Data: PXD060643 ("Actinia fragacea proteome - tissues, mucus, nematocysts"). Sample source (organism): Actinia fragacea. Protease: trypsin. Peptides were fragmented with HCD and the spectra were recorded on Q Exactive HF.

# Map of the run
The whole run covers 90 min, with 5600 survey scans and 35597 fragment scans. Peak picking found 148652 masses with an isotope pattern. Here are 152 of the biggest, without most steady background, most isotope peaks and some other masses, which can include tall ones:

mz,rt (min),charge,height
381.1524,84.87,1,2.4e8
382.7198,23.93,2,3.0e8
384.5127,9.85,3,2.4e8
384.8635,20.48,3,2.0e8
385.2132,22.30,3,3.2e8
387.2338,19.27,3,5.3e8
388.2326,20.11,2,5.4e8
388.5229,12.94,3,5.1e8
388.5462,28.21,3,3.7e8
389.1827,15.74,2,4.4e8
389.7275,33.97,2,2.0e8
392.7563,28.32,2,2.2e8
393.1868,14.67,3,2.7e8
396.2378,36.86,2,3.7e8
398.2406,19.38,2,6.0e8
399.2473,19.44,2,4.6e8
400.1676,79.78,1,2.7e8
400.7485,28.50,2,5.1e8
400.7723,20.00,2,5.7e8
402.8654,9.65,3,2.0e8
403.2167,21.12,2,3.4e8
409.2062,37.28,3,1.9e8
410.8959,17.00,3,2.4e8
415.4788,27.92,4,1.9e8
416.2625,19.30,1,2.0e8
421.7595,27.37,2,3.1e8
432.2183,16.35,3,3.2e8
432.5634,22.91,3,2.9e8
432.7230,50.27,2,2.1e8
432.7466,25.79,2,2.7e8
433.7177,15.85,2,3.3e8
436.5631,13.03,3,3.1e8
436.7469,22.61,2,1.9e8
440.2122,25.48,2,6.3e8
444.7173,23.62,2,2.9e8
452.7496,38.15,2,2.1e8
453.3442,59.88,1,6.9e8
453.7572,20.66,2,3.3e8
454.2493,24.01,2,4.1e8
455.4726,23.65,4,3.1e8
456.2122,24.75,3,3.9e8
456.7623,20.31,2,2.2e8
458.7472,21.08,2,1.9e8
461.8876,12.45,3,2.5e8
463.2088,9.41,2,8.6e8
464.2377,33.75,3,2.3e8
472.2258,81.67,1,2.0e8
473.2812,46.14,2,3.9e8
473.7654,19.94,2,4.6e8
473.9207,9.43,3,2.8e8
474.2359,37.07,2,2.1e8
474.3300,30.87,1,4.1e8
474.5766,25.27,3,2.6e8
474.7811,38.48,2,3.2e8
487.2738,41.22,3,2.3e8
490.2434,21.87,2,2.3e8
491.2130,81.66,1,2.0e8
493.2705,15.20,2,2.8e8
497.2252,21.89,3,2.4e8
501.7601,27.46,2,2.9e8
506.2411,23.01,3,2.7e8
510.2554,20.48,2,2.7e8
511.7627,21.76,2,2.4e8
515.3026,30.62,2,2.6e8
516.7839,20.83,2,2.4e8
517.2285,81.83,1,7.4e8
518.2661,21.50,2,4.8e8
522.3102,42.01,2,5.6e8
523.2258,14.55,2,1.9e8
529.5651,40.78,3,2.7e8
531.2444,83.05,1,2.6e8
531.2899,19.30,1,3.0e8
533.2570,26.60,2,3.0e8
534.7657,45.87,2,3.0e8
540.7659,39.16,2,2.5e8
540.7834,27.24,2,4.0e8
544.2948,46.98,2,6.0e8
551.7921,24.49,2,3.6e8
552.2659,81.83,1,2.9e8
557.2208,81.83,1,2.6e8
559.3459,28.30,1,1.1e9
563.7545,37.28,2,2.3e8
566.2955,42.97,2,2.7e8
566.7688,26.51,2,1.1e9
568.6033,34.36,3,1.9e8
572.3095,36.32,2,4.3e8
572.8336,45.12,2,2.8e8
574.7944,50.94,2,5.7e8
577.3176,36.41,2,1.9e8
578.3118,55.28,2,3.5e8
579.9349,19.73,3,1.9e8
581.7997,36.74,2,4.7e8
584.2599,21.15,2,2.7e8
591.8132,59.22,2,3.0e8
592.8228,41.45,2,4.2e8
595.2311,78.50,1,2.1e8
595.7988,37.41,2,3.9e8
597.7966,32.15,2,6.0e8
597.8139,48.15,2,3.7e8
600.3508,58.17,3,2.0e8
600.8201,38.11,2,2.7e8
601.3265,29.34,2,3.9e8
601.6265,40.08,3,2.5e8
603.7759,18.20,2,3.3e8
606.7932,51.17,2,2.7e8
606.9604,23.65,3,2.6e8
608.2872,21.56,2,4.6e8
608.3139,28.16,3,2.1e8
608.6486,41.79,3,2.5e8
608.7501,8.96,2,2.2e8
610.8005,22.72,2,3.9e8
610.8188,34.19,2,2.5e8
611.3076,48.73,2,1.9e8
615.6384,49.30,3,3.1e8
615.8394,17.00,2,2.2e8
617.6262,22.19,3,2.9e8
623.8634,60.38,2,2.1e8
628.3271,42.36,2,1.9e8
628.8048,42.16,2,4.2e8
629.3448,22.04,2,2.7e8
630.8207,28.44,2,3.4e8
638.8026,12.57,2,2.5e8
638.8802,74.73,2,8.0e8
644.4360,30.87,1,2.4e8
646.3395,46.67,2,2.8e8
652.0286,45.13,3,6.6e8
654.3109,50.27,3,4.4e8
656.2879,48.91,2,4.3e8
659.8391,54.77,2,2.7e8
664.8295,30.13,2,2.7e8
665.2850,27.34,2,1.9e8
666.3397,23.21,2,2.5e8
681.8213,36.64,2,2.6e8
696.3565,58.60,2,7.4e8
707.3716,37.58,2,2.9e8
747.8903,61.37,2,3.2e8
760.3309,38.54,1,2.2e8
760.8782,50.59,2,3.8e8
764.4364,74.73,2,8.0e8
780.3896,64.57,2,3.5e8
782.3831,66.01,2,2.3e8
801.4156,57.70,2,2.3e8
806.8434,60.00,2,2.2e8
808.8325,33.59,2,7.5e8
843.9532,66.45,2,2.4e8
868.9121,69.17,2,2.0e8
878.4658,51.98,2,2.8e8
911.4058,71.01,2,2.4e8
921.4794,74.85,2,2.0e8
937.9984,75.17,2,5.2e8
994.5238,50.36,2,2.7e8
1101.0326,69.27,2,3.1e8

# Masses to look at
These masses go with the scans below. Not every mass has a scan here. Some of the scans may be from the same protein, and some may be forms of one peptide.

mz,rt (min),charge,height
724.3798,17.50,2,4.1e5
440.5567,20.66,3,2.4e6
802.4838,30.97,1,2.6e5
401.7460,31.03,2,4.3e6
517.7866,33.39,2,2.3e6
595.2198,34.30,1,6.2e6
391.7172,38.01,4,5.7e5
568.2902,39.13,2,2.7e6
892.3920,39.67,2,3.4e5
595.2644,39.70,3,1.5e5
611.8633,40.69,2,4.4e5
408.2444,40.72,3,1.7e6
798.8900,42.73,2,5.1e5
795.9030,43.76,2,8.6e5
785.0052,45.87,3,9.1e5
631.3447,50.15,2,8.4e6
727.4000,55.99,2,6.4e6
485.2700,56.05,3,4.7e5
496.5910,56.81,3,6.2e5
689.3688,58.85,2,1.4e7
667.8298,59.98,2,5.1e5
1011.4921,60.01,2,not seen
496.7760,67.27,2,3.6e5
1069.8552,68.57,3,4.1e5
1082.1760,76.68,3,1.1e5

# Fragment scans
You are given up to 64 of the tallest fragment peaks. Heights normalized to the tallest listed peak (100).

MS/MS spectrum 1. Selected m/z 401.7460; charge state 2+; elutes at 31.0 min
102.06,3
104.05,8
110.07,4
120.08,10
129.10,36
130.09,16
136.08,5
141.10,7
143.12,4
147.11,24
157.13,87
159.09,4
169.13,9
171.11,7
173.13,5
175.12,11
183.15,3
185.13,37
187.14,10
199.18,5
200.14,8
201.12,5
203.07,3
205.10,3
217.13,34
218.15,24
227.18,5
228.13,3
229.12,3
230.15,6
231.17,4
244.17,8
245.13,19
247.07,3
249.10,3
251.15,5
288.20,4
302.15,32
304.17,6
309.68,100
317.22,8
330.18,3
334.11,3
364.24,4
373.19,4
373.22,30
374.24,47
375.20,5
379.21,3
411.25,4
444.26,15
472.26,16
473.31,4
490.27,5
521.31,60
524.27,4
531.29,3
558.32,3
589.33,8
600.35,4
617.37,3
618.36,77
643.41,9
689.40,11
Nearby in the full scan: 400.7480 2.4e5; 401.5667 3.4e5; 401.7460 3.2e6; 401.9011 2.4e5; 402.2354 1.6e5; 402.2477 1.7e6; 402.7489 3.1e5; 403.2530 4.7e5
Proposed peptides:
#1 LAPFGVAK (99%)
Matched peaks: 120.08: F immonium, 129.10: y1-H2O+, 130.09: y1-NH3+, 143.12: internal VA-CO, 147.11: y1+, 157.13: a2+, 171.11: internal VA, 185.13: b2+, 200.14: y2-H2O+, 201.12: y2-NH3+, 205.10: internal FG, 217.13: internal PF-CO, 218.15: y2+, 228.13: internal GVA, 245.13: internal PF, 302.15: internal PFG, 304.17: internal FGV, 309.68: y6++, 317.22: y3+, 373.19: internal APFG, 374.24: y4+, 375.20: internal FGVA, 472.26: internal PFGVA, 521.31: y5+, 618.36: y6+, 689.40: y7+

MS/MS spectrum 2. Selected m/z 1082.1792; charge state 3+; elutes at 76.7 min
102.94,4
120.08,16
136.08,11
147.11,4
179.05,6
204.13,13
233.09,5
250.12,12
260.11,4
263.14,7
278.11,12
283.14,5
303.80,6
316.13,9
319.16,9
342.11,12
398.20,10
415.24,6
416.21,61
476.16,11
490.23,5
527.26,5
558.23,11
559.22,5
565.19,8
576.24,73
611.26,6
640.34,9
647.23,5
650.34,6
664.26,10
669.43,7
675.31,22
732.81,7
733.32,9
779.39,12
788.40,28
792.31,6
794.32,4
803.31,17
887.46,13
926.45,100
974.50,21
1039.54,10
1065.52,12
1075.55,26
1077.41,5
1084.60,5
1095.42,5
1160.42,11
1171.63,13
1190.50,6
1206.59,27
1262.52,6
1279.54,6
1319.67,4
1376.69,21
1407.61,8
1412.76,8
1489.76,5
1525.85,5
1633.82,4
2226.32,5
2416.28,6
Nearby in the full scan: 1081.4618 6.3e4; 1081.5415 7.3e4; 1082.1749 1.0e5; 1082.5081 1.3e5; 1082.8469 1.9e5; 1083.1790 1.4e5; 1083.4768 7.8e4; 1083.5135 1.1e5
Proposed peptides:
#1 NYDGDVQSDTLAQGFGSLGLMTSVLVC(cam)PDGK (99%)
Matched peaks: 120.08: F immonium, 136.08: Y immonium, 147.11: y1+, 204.13: y2+, 233.09: internal MT, 250.12: a2+, 260.11: b2-H2O+, 278.11: b2+, 319.16: y3+, 398.20: y4-H2O+, 415.24: internal LGLM, 416.21: y4+, 558.23: y5-H2O+, 559.22: y5-NH3+, 565.19: b5+, 576.24: y5+, 647.23: b6-NH3+, 664.26: b6+, 675.31: y6+, 788.40: y7+, 792.31: b7+, 887.46: y8+, 974.50: y9+, 1075.55: y10+, 1077.41: b10-H2O+, 1095.42: b10+, 1190.50: b11-H2O+, 1206.59: y11+, 1262.52: b12-NH3+, 1279.54: b12+, 1319.67: y12+, 1376.69: y13+, 1407.61: b13+, 1633.82: y16+

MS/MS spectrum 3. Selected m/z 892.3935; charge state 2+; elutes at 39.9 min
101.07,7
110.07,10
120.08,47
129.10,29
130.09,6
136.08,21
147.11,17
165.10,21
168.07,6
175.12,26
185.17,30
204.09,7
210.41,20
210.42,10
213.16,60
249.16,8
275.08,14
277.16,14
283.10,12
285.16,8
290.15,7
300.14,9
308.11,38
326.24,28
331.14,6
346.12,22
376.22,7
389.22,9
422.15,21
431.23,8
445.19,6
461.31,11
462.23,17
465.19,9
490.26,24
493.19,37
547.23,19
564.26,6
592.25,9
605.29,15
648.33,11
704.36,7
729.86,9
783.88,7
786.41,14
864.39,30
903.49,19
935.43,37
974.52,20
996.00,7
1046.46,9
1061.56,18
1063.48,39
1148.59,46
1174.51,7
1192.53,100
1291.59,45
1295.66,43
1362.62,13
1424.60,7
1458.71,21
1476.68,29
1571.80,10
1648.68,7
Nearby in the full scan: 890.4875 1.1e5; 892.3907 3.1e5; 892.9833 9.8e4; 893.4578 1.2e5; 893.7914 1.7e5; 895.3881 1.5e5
Proposed peptides:
#1 FC(cam)NAVEQAC(cam)VDTVDR (99%)
Matched peaks: 101.07: Q immonium, 120.08: F immonium, 175.12: y1+, 275.08: internal C(cam)N, 285.16: internal NAV, 290.15: y2+, 308.11: b2+, 331.14: internal AC(cam)V, 346.12: internal C(cam)NA, 389.22: y3+, 422.15: b3+, 445.19: internal C(cam)NAV, 465.19: a4+, 490.26: y4+, 493.19: b4+, 564.26: a5+, 592.25: b5+, 605.29: y5+, 704.36: y6+, 864.39: y7+, 935.43: y8+, 1046.46: y9-NH3+, 1063.48: y9+, 1174.51: y10-H2O+, 1192.53: y10+, 1291.59: y11+, 1362.62: y12+, 1476.68: y13+

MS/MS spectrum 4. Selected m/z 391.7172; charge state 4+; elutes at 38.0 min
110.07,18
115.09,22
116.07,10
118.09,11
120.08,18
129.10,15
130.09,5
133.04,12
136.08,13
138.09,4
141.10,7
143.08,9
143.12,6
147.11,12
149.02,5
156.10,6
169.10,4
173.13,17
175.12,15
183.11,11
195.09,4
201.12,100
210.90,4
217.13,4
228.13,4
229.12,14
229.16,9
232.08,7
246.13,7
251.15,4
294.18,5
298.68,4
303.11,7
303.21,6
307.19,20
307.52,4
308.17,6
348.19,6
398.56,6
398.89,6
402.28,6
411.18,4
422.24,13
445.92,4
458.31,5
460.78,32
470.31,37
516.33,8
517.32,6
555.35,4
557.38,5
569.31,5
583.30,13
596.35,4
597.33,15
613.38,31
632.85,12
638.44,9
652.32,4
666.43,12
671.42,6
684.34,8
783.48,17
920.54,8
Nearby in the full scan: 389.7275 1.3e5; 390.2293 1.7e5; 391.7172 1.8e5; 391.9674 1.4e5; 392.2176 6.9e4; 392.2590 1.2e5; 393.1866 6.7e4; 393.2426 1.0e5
Proposed peptides:
#1 DLAAC(cam)IHGLPNVKR (99%)
Matched peaks: 110.07: H immonium, 115.09: internal AA-CO, 133.04: C(cam) immonium, 143.08: internal AA, 175.12: y1+, 195.09: internal HG, 201.12: a2+, 229.12: b2+, 232.08: internal AC(cam), 251.15: internal IH, 298.68: y5-NH3++, 303.11: internal AAC(cam), 303.21: y2+, 307.19: y5++, 307.52: y8+++, 308.17: internal IHG, 398.56: y10+++, 398.89: y10+++ iso1, 402.28: y3+, 411.18: internal C(cam)IH, 422.24: y11+++, 445.92: y12+++, 460.78: y8++, 516.33: y4+, 517.32: y9++, 596.35: y5-NH3+, 597.33: y10++, 613.38: y5+, 632.85: y11++, 783.48: y7+, 920.54: y8+

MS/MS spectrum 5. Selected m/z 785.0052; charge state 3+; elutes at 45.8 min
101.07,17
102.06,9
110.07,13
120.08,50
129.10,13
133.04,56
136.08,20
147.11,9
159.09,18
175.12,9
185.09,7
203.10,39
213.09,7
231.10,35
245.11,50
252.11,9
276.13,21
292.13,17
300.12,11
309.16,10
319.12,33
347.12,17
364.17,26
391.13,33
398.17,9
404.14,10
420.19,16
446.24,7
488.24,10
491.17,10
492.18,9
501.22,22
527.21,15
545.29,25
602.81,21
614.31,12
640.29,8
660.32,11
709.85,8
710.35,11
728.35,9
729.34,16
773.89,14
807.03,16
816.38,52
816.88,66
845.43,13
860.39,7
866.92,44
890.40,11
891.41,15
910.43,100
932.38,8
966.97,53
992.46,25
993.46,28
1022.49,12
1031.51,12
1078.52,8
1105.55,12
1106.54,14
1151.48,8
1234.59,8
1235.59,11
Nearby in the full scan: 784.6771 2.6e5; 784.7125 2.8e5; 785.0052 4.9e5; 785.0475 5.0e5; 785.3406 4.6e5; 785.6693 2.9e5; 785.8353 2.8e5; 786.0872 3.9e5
Proposed peptides: none found

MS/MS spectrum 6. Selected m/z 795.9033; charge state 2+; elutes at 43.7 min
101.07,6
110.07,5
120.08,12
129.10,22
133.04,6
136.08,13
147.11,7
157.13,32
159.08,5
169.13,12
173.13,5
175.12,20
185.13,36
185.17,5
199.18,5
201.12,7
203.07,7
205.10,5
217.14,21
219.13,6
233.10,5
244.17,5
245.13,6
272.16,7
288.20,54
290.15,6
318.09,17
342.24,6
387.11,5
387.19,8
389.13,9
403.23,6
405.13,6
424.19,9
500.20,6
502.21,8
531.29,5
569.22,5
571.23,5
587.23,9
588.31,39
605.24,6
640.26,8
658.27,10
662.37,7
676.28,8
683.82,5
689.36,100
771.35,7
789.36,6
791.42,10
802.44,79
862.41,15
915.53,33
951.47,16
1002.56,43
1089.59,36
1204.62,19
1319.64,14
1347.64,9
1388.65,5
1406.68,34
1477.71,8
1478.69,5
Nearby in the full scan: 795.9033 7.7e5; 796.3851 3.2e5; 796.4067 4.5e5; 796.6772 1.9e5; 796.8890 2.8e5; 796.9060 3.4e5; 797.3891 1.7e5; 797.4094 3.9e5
Proposed peptides:
#1 LASDDSSLITGQDIR (99%)
Matched peaks: 101.07: Q immonium, 157.13: a2+, 159.08: internal AS, 173.13: internal SL-CO, 175.12: y1+, 185.13: b2+, 201.12: internal SL, 203.07: internal SD, 244.17: a3+, 272.16: b3+, 288.20: y2+, 318.09: internal SDD, 387.19: b4+, 389.13: internal ASDD, 403.23: y3+, 405.13: internal SDDS, 502.21: b5+, 531.29: y4+, 571.23: b6-H2O+, 588.31: y5+, 658.27: b7-H2O+, 676.28: b7+, 689.36: y6+, 771.35: b8-H2O+, 789.36: b8+, 802.44: y7+, 915.53: y8+, 1002.56: y9+, 1089.59: y10+, 1204.62: y11+, 1319.64: y12+, 1388.65: y13-H2O+, 1406.68: y13+, 1477.71: y14+

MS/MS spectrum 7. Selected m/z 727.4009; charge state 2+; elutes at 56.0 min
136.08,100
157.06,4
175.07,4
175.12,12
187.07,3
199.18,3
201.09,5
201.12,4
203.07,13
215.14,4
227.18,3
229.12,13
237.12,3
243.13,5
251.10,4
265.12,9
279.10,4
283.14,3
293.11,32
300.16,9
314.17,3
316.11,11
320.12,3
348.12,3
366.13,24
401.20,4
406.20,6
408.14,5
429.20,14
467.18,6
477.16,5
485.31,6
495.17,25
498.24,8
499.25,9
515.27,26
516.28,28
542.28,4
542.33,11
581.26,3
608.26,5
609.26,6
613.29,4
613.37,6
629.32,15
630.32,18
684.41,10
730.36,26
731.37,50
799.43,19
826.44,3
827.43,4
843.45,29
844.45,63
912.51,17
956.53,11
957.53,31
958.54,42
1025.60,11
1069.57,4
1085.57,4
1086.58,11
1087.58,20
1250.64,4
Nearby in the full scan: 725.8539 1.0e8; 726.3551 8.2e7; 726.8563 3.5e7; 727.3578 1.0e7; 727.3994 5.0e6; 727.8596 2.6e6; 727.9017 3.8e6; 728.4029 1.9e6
Proposed peptides:
#1 IDAELLDAAGPQLK (90%)
Matched peaks: 201.12: a2+, 229.12: b2+, 300.16: b3+, 401.20: a4+, 429.20: b4+, 485.31: y4+, 542.28: b5+, 542.33: y5+, 613.37: y6+, 684.41: y7+, 799.43: y8+, 912.51: y9+, 1025.60: y10+

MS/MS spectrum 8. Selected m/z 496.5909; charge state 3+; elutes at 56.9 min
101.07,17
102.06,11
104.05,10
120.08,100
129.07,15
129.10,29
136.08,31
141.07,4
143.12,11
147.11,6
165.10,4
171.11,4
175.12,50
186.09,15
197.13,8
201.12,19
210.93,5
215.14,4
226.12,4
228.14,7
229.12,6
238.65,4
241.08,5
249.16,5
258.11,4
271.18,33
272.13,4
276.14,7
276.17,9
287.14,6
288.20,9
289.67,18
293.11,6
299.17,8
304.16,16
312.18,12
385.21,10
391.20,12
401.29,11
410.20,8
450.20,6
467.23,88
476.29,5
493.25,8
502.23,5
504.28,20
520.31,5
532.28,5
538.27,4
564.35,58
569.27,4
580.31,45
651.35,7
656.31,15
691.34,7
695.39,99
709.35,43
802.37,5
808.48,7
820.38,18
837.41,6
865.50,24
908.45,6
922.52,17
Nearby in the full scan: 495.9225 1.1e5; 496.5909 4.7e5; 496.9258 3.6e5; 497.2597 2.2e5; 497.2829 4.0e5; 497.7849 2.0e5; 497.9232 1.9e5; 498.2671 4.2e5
Proposed peptides:
#1 FKDIFQEIYER (99%)
Matched peaks: 101.07: Q immonium, 102.06: E immonium, 120.08: F immonium, 136.08: Y immonium, 175.12: y1+, 201.12: internal DI-CO, 229.12: internal DI, 258.11: internal QE, 276.14: internal FQ, 276.17: b2+, 287.14: y2-NH3+, 293.11: internal YE, 304.16: y2+, 391.20: b3+, 410.20: y6-H2O++, 450.20: y3-NH3+, 467.23: y3+, 476.29: a4+, 504.28: b4+, 580.31: y4+, 651.35: b5+, 691.34: y5-H2O+, 709.35: y5+, 820.38: y6-NH3+, 837.41: y6+, 908.45: b7+

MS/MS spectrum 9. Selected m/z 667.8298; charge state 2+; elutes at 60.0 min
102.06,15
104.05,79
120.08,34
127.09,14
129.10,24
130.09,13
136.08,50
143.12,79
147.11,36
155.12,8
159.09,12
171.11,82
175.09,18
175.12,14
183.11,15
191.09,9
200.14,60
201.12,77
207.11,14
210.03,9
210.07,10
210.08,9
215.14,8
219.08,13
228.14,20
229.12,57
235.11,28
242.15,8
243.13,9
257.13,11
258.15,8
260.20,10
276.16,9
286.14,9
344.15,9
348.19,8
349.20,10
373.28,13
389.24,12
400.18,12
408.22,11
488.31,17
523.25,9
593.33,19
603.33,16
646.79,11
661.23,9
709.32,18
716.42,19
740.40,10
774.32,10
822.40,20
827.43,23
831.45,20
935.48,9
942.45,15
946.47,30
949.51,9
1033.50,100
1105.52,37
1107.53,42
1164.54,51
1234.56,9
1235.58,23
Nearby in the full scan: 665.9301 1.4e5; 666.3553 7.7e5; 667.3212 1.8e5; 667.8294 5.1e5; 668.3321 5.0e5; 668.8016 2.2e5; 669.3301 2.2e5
Proposed peptides:
#1 VAMSDN(deam)LDDIIK (99%)
Matched peaks: 104.05: M immonium, 129.10: y1-H2O+, 130.09: y1-NH3+, 143.12: a2+, 147.11: y1+, 171.11: b2+, 191.09: internal MS-CO, 201.12: internal N(deam)L-CO, 219.08: internal MS, 229.12: internal N(deam)L, 260.20: y2+, 344.15: internal DN(deam)L, 373.28: y3+, 488.31: y4+, 603.33: y5+, 716.42: y6+, 831.45: y7+, 946.47: y8+, 1033.50: y9+, 1164.54: y10+, 1235.58: y11+

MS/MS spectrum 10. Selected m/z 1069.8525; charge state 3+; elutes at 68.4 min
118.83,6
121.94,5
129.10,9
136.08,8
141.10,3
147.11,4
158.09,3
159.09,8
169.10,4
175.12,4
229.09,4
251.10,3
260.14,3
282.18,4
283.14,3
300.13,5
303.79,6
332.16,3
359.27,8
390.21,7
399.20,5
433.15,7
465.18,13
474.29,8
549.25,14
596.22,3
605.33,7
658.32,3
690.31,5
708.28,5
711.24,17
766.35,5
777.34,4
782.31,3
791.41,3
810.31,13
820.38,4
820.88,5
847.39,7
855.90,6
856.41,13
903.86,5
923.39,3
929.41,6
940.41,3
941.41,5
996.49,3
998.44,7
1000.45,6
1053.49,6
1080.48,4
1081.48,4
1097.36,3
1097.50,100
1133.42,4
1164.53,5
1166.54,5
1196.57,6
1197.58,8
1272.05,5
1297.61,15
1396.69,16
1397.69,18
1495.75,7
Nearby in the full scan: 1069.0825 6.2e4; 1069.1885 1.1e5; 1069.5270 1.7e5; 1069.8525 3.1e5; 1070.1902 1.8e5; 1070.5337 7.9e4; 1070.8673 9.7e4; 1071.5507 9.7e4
Proposed peptides:
#1 M(ox)KETAEAYLGSKVTDAVVTVPAYFNDSQR via the M+1 peak (90%)
Matched peaks: 136.08: Y immonium, 141.10: internal PA-CO, 158.09: y1-NH3+, 169.10: internal PA, 175.12: y1+, 332.16: internal PAY, 390.21: y3+, 549.25: y9++, 766.35: y6+, 777.34: b7+, 856.41: b16++, 929.41: y7+, 940.41: b8+, 941.41: b8+ iso1, 1000.45: y8+, 1053.49: b9+, 1080.48: y9-NH3+, 1081.48: y9-NH3+ iso1, 1097.50: y9+, 1196.57: y10+, 1197.58: y10+ iso1, 1297.61: y11+, 1396.69: y12+, 1397.69: y12+ iso1, 1495.75: y13+

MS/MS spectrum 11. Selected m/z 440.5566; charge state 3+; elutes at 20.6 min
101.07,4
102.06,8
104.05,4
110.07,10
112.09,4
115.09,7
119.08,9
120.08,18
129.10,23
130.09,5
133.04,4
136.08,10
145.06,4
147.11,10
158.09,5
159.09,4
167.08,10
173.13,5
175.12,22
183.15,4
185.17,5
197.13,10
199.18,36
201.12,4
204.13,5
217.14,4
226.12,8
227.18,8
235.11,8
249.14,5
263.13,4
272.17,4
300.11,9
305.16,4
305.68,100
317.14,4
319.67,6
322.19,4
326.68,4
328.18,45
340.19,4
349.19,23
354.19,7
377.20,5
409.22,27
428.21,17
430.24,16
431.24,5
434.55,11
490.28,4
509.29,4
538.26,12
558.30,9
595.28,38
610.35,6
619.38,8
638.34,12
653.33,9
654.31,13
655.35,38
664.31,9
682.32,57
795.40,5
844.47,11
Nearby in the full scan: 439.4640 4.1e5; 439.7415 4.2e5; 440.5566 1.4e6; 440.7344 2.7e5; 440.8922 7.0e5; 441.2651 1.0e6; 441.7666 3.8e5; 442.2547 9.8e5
Proposed peptides:
#1 C(pyrocam)RKPLSGESFR (75%)
Matched peaks: 102.06: E immonium, 112.09: R-NH3 immonium, 120.08: F immonium, 158.09: y1-NH3+, 175.12: y1+, 263.13: b4++, 300.11: b2+, 305.16: y2-NH3+, 322.19: y2+, 354.19: b6-H2O++, 409.22: y3+, 428.21: b3+, 434.55: parent-H2O+++, 538.26: y4+, 595.28: y5+, 664.31: y6-H2O+, 682.32: y6+, 795.40: y7+

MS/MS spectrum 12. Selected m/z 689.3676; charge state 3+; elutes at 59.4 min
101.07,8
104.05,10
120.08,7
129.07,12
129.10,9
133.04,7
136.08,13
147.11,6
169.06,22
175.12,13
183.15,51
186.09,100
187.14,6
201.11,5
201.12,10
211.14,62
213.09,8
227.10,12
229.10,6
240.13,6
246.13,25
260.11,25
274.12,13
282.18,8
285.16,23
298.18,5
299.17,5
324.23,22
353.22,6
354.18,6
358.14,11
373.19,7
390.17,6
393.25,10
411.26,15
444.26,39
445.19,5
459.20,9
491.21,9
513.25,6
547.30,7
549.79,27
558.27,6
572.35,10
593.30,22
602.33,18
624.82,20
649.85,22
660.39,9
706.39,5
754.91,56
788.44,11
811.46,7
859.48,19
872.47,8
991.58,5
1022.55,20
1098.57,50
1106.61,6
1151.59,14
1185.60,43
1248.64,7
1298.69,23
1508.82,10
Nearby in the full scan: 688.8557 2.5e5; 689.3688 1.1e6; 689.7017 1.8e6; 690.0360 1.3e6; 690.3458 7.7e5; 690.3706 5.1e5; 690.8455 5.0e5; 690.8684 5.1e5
Proposed peptides:
#1 GQVC(cam)LPIISPENWKPATR (99%)
Matched peaks: 101.07: Q immonium, 133.04: C(cam) immonium, 169.06: b2-NH3+, 175.12: y1+, 183.15: internal LP-CO, 186.09: b2+, 201.12: internal IS, 211.14: internal LP, 227.10: internal PE, 246.13: internal C(cam)L-CO, 260.11: internal VC(cam), 274.12: internal C(cam)L, 285.16: b3+, 298.18: internal ISP, 324.23: internal LPI, 373.19: internal VC(cam)L, 411.26: internal PIIS, 444.26: y4+, 445.19: b4+, 549.79: y9++, 558.27: b5+, 572.35: y5+, 593.30: y10++, 649.85: y11++, 706.39: y12++, 754.91: y13++, 811.46: y14++, 872.47: y7+, 1098.57: y9+, 1185.60: y10+, 1298.69: y11+, 1508.82: y13+

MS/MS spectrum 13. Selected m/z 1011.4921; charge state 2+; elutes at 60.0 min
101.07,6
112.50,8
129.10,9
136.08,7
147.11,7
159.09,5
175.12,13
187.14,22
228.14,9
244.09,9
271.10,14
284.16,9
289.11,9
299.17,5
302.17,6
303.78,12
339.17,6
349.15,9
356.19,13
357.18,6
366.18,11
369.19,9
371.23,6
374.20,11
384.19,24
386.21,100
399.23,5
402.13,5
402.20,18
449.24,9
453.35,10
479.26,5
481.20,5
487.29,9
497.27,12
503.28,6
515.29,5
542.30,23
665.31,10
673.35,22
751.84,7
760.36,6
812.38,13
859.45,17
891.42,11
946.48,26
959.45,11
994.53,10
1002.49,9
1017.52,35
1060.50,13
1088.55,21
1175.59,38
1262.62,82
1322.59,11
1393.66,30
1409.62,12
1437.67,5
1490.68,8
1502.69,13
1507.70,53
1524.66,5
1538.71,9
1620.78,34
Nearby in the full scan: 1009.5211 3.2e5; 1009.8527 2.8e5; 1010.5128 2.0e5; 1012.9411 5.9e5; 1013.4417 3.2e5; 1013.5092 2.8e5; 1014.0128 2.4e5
Proposed peptides:
#1 GSGSIINMSSAASSVMGVPNR (99%)
Matched peaks: 175.12: y1+, 228.14: internal IN, 271.10: b4-H2O+, 289.11: b4+, 369.19: y3-NH3+, 371.23: internal GSII, 374.20: a5+, 384.19: b5-H2O+, 386.21: y3+, 402.20: b5+, 487.29: a6+, 497.27: b6-H2O+, 515.29: b6+, 542.30: y5+, 673.35: y6+, 760.36: b8+, 859.45: y8+, 946.48: y9+, 1002.49: parent-H2O++, 1017.52: y10+, 1088.55: y11+, 1175.59: y12+, 1262.62: y13+, 1393.66: y14+, 1490.68: y15-NH3+, 1507.70: y15+, 1620.78: y16+

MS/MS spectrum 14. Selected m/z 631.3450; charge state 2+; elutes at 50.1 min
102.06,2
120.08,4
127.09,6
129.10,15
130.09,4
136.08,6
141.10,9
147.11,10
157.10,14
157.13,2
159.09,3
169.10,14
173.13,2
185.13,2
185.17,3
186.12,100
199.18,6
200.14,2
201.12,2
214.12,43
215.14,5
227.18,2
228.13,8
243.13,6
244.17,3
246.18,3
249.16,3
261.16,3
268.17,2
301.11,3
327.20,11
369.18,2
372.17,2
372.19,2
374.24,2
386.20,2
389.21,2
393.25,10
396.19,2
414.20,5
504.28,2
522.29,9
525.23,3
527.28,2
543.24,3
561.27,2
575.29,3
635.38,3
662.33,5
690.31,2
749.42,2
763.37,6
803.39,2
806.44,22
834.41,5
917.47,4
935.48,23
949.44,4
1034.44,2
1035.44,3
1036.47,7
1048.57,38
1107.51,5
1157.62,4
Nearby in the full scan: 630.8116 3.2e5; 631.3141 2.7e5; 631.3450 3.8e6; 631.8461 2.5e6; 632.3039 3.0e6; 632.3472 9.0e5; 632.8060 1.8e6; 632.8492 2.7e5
Proposed peptides:
#1 NVLEGNIEFVK (99%)
Matched peaks: 102.06: E immonium, 120.08: F immonium, 129.10: y1-H2O+, 130.09: y1-NH3+, 147.11: y1+, 186.12: a2+, 200.14: internal NI-CO, 214.12: b2+, 215.14: internal LE-CO, 228.13: internal NI, 243.13: internal LE, 246.18: y2+, 301.11: internal EGN, 327.20: b3+, 393.25: y3+, 414.20: internal LEGN, 504.28: y4-H2O+, 522.29: y4+, 635.38: y5+, 749.42: y6+, 806.44: y7+, 917.47: y8-H2O+, 935.48: y8+, 1048.57: y9+

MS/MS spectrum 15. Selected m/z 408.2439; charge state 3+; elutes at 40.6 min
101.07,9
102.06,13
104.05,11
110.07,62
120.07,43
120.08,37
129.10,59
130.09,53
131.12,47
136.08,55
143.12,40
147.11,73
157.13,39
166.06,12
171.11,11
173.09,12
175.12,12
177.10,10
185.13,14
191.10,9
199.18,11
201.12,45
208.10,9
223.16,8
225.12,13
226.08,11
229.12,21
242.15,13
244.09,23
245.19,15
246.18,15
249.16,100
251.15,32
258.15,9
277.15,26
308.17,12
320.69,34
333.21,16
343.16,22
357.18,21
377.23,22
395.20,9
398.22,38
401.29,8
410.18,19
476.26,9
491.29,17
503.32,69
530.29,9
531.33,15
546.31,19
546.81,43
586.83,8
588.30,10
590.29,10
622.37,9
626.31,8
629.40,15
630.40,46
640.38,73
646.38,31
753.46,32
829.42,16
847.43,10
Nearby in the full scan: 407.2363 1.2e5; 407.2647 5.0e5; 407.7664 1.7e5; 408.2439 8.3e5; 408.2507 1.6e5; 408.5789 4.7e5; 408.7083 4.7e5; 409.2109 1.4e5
Proposed peptides:
#1 LQN(deam)LIHGLSVK (99%)
Matched peaks: 101.07: Q immonium, 110.07: H immonium, 129.10: y1-H2O+, 130.09: y1-NH3+, 147.11: y1+, 225.12: b2-NH3+, 242.15: b2+, 246.18: y2+, 258.15: internal GLS, 308.17: internal IHG, 320.69: y6++, 333.21: y3+, 357.18: b3+, 377.23: y7++, 395.20: internal HGLS, 491.29: y9++, 503.32: y5+, 530.29: b10-NH3++, 546.31: y10-H2O++, 546.81: y10-NH3++, 622.37: y6-H2O+, 640.38: y6+, 753.46: y7+

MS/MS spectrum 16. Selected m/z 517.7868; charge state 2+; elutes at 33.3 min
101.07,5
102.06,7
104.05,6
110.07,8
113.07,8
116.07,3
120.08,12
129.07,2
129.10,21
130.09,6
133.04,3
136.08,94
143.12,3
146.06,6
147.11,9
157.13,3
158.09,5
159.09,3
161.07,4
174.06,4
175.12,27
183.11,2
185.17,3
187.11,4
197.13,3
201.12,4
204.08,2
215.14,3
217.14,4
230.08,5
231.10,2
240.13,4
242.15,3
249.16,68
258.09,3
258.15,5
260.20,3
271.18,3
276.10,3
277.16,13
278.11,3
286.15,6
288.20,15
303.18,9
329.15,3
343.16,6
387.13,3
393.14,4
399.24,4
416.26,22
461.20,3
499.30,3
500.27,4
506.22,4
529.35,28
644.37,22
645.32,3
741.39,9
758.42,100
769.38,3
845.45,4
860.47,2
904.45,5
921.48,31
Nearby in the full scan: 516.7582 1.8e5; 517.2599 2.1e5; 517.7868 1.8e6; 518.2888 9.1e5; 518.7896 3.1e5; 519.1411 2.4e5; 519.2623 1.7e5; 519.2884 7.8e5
Proposed peptides:
#1 LYNDIIQR (99%)
Matched peaks: 101.07: Q immonium, 136.08: Y immonium, 158.09: y1-NH3+, 175.12: y1+, 230.08: internal ND, 242.15: internal IQ, 249.16: a2+, 277.16: b2+, 278.11: internal YN, 286.15: y2-NH3+, 303.18: y2+, 343.16: internal NDI, 393.14: internal YND, 399.24: y3-NH3+, 416.26: y3+, 506.22: b4+, 529.35: y4+, 644.37: y5+, 741.39: y6-NH3+, 758.42: y6+, 904.45: y7-NH3+, 921.48: y7+

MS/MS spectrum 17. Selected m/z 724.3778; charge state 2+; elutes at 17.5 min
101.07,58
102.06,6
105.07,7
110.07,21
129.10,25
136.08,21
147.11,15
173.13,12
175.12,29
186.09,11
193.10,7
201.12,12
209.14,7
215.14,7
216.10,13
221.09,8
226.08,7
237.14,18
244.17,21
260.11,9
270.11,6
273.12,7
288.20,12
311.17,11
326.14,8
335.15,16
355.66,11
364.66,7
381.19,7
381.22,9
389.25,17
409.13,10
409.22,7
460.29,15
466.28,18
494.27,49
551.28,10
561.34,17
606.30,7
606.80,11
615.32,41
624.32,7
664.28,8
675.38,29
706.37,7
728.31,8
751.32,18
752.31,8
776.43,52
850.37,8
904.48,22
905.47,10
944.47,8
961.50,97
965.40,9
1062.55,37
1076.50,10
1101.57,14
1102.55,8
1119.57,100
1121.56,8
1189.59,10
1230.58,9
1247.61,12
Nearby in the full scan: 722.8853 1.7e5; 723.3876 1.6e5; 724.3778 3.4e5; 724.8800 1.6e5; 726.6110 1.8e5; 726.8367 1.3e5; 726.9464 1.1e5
Proposed peptides:
#1 LSQGTGQTNTATLR (99%)
Matched peaks: 101.07: Q immonium, 173.13: a2+, 175.12: y1+, 186.09: internal QG, 201.12: b2+, 215.14: internal TL, 216.10: internal SQ, 273.12: internal SQG, 288.20: y2+, 311.17: b3-H2O+, 389.25: y3+, 460.29: y4+, 551.28: y11-H2O++, 561.34: y5+, 615.32: y12-H2O++, 624.32: y12++, 675.38: y6+, 776.43: y7+, 904.48: y8+, 961.50: y9+, 1062.55: y10+, 1101.57: y11-H2O+, 1102.55: y11-NH3+, 1119.57: y11+

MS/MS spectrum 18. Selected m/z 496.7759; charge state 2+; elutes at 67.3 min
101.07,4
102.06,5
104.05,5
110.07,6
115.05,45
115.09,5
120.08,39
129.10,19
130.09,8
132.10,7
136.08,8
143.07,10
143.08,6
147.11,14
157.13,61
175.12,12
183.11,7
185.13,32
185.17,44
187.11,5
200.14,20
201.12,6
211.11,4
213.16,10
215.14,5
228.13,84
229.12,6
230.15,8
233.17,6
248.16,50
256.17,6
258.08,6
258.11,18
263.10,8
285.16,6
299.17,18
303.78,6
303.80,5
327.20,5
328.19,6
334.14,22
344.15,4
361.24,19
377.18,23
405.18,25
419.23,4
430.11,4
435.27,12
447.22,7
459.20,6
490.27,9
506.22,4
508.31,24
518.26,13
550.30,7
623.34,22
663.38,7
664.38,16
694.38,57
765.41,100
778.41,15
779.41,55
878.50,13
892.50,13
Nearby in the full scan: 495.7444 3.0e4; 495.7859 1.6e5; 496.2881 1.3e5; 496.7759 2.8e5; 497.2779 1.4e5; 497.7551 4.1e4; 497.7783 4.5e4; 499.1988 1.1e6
Proposed peptides:
#1 (carb)-ALAADFITK (90%)
Matched peaks: 115.05: b1+, 115.09: internal AA-CO, 120.08: F immonium, 129.10: y1-H2O+, 130.09: y1-NH3+, 143.08: internal AA, 147.11: y1+, 157.13: internal LA-CO, 185.13: internal LA, 200.14: a2+, 215.14: internal IT, 228.13: b2+, 230.15: y2-H2O+, 248.16: y2+, 256.17: internal LAA, 258.11: internal AAD, 263.10: internal DF, 299.17: b3+, 334.14: internal ADF, 361.24: y3+, 405.18: internal AADF, 447.22: internal ADFI, 508.31: y4+, 623.34: y5+, 694.38: y6+, 765.41: y7+, 878.50: y8+

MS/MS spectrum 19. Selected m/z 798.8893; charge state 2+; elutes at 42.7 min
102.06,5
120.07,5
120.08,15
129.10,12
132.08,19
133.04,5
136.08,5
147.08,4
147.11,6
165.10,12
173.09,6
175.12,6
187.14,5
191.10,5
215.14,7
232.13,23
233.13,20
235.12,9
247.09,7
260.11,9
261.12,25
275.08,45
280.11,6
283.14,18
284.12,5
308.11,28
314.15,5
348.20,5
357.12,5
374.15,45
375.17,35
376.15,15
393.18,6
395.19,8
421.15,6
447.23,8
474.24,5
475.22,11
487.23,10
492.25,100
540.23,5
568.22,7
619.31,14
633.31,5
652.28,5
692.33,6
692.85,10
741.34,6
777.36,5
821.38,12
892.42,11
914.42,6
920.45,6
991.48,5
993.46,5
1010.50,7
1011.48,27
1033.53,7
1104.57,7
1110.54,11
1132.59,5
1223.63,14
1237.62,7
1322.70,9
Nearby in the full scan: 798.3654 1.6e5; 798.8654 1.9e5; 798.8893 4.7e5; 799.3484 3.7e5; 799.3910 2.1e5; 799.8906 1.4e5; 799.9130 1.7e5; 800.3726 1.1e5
Proposed peptides:
#1 NC(cam)VIVPHIGSAEEAT (99%)
Matched peaks: 102.06: y1-H2O+, 120.07: y1+, 133.04: C(cam) immonium, 173.09: y2-H2O+, 191.10: y2+, 247.09: a2+, 275.08: b2+, 348.20: internal PHI, 357.12: b3-NH3+, 374.15: b3+, 487.23: b4+, 777.36: y8+, 914.42: y9+, 993.46: y10-H2O+, 1011.48: y10+, 1110.54: y11+, 1223.63: y12+, 1322.70: y13+

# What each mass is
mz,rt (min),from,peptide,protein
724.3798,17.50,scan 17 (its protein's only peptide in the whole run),LSQGTGQTNTATLR,Conserved oligomeric Golgi complex subunit 5 (A0A6P8II33) (rests on one peptide)
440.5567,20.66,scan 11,C(pyrocam)RKPLSGESFR (uncertain),"Four and a half LIM domains protein 2-like (A0A6P8IAU5), if the peptide is right"
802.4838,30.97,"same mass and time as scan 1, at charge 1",LAPFGVAK,Glyoxylate reductase/hydroxypyruvate reductase (A0A6P8H3Z9)
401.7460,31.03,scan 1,LAPFGVAK,Glyoxylate reductase/hydroxypyruvate reductase (A0A6P8H3Z9)
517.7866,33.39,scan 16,LYNDIIQR,Glyoxylate reductase/hydroxypyruvate reductase (A0A6P8H3Z9)
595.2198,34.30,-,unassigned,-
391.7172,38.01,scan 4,DLAAC(cam)IHGLPNVKR,Isocitrate dehydrogenase [NADP] (A0A6P8IQ88)
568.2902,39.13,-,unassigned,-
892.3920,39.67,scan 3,FC(cam)NAVEQAC(cam)VDTVDR,Isocitrate dehydrogenase [NADP] (A0A6P8IQ88)
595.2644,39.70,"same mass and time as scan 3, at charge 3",FC(cam)NAVEQAC(cam)VDTVDR,Isocitrate dehydrogenase [NADP] (A0A6P8IQ88)
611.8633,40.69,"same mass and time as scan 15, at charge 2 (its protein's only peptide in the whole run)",LQN(deam)LIHGLSVK,Carboxylic ester hydrolase (A0A6P8I6I9) (rests on one peptide)
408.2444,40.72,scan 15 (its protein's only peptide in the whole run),LQN(deam)LIHGLSVK,Carboxylic ester hydrolase (A0A6P8I6I9) (rests on one peptide)
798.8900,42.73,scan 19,NC(cam)VIVPHIGSAEEAT,Glyoxylate reductase/hydroxypyruvate reductase (A0A6P8H3Z9)
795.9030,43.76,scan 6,LASDDSSLITGQDIR,Dehydrogenase/reductase SDR family member 6 (A0A6P8HG57)
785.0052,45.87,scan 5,unassigned,-
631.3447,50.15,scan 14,NVLEGNIEFVK,Four and a half LIM domains protein 2-like (A0A6P8IAU5)
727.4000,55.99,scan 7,IDAELLDAAGPQLK,Glyoxylate reductase/hydroxypyruvate reductase (A0A6P8H3Z9)
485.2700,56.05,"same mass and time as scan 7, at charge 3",IDAELLDAAGPQLK,Glyoxylate reductase/hydroxypyruvate reductase (A0A6P8H3Z9)
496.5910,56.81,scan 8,FKDIFQEIYER,Isocitrate dehydrogenase [NADP] (A0A6P8IQ88)
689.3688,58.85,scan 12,GQVC(cam)LPIISPENWKPATR,E2 ubiquitin-conjugating enzyme (A0A6P8I5F4)
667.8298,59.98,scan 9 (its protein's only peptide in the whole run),VAMSDN(deam)LDDIIK,Uncharacterized protein LOC116299197 (A0A6P8I555) (rests on one peptide)
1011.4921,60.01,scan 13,GSGSIINMSSAASSVMGVPNR,Dehydrogenase/reductase SDR family member 6 (A0A6P8HG57)
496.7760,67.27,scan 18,(carb)-ALAADFITK,Dehydrogenase/reductase SDR family member 6 (A0A6P8HG57)
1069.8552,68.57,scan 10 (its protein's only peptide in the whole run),M(ox)KETAEAYLGSKVTDAVVTVPAYFNDSQR via the M+1 peak,Heat shock 70 kDa protein 1B-like (A0A6P8IB64) (rests on one peptide)
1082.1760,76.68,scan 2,NYDGDVQSDTLAQGFGSLGLMTSVLVC(cam)PDGK,Isocitrate dehydrogenase [NADP] (A0A6P8IQ88)

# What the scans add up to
- Scans 1, 7, 16 and 19: 4 peptides of Glyoxylate reductase/hydroxypyruvate reductase (LOC116287637, A0A6P8H3Z9, Actinia tenebrosa). These scans cover residues 58-71, 167-174, 176-183 and 282-296 of its 323 residues.
- Scans 2, 3, 4 and 8: 4 peptides of Isocitrate dehydrogenase [NADP] (LOC116303639, A0A6P8IQ88, Actinia tenebrosa). These scans cover residues 260-270, 308-338, 392-406 and 412-425 of its 448 residues.
- Scans 6, 13 and 18: 3 peptides of Dehydrogenase/reductase SDR family member 6 (LOC116290964, A0A6P8HG57, Actinia tenebrosa). These scans cover residues 131-151, 167-175 and 231-245 of its 254 residues.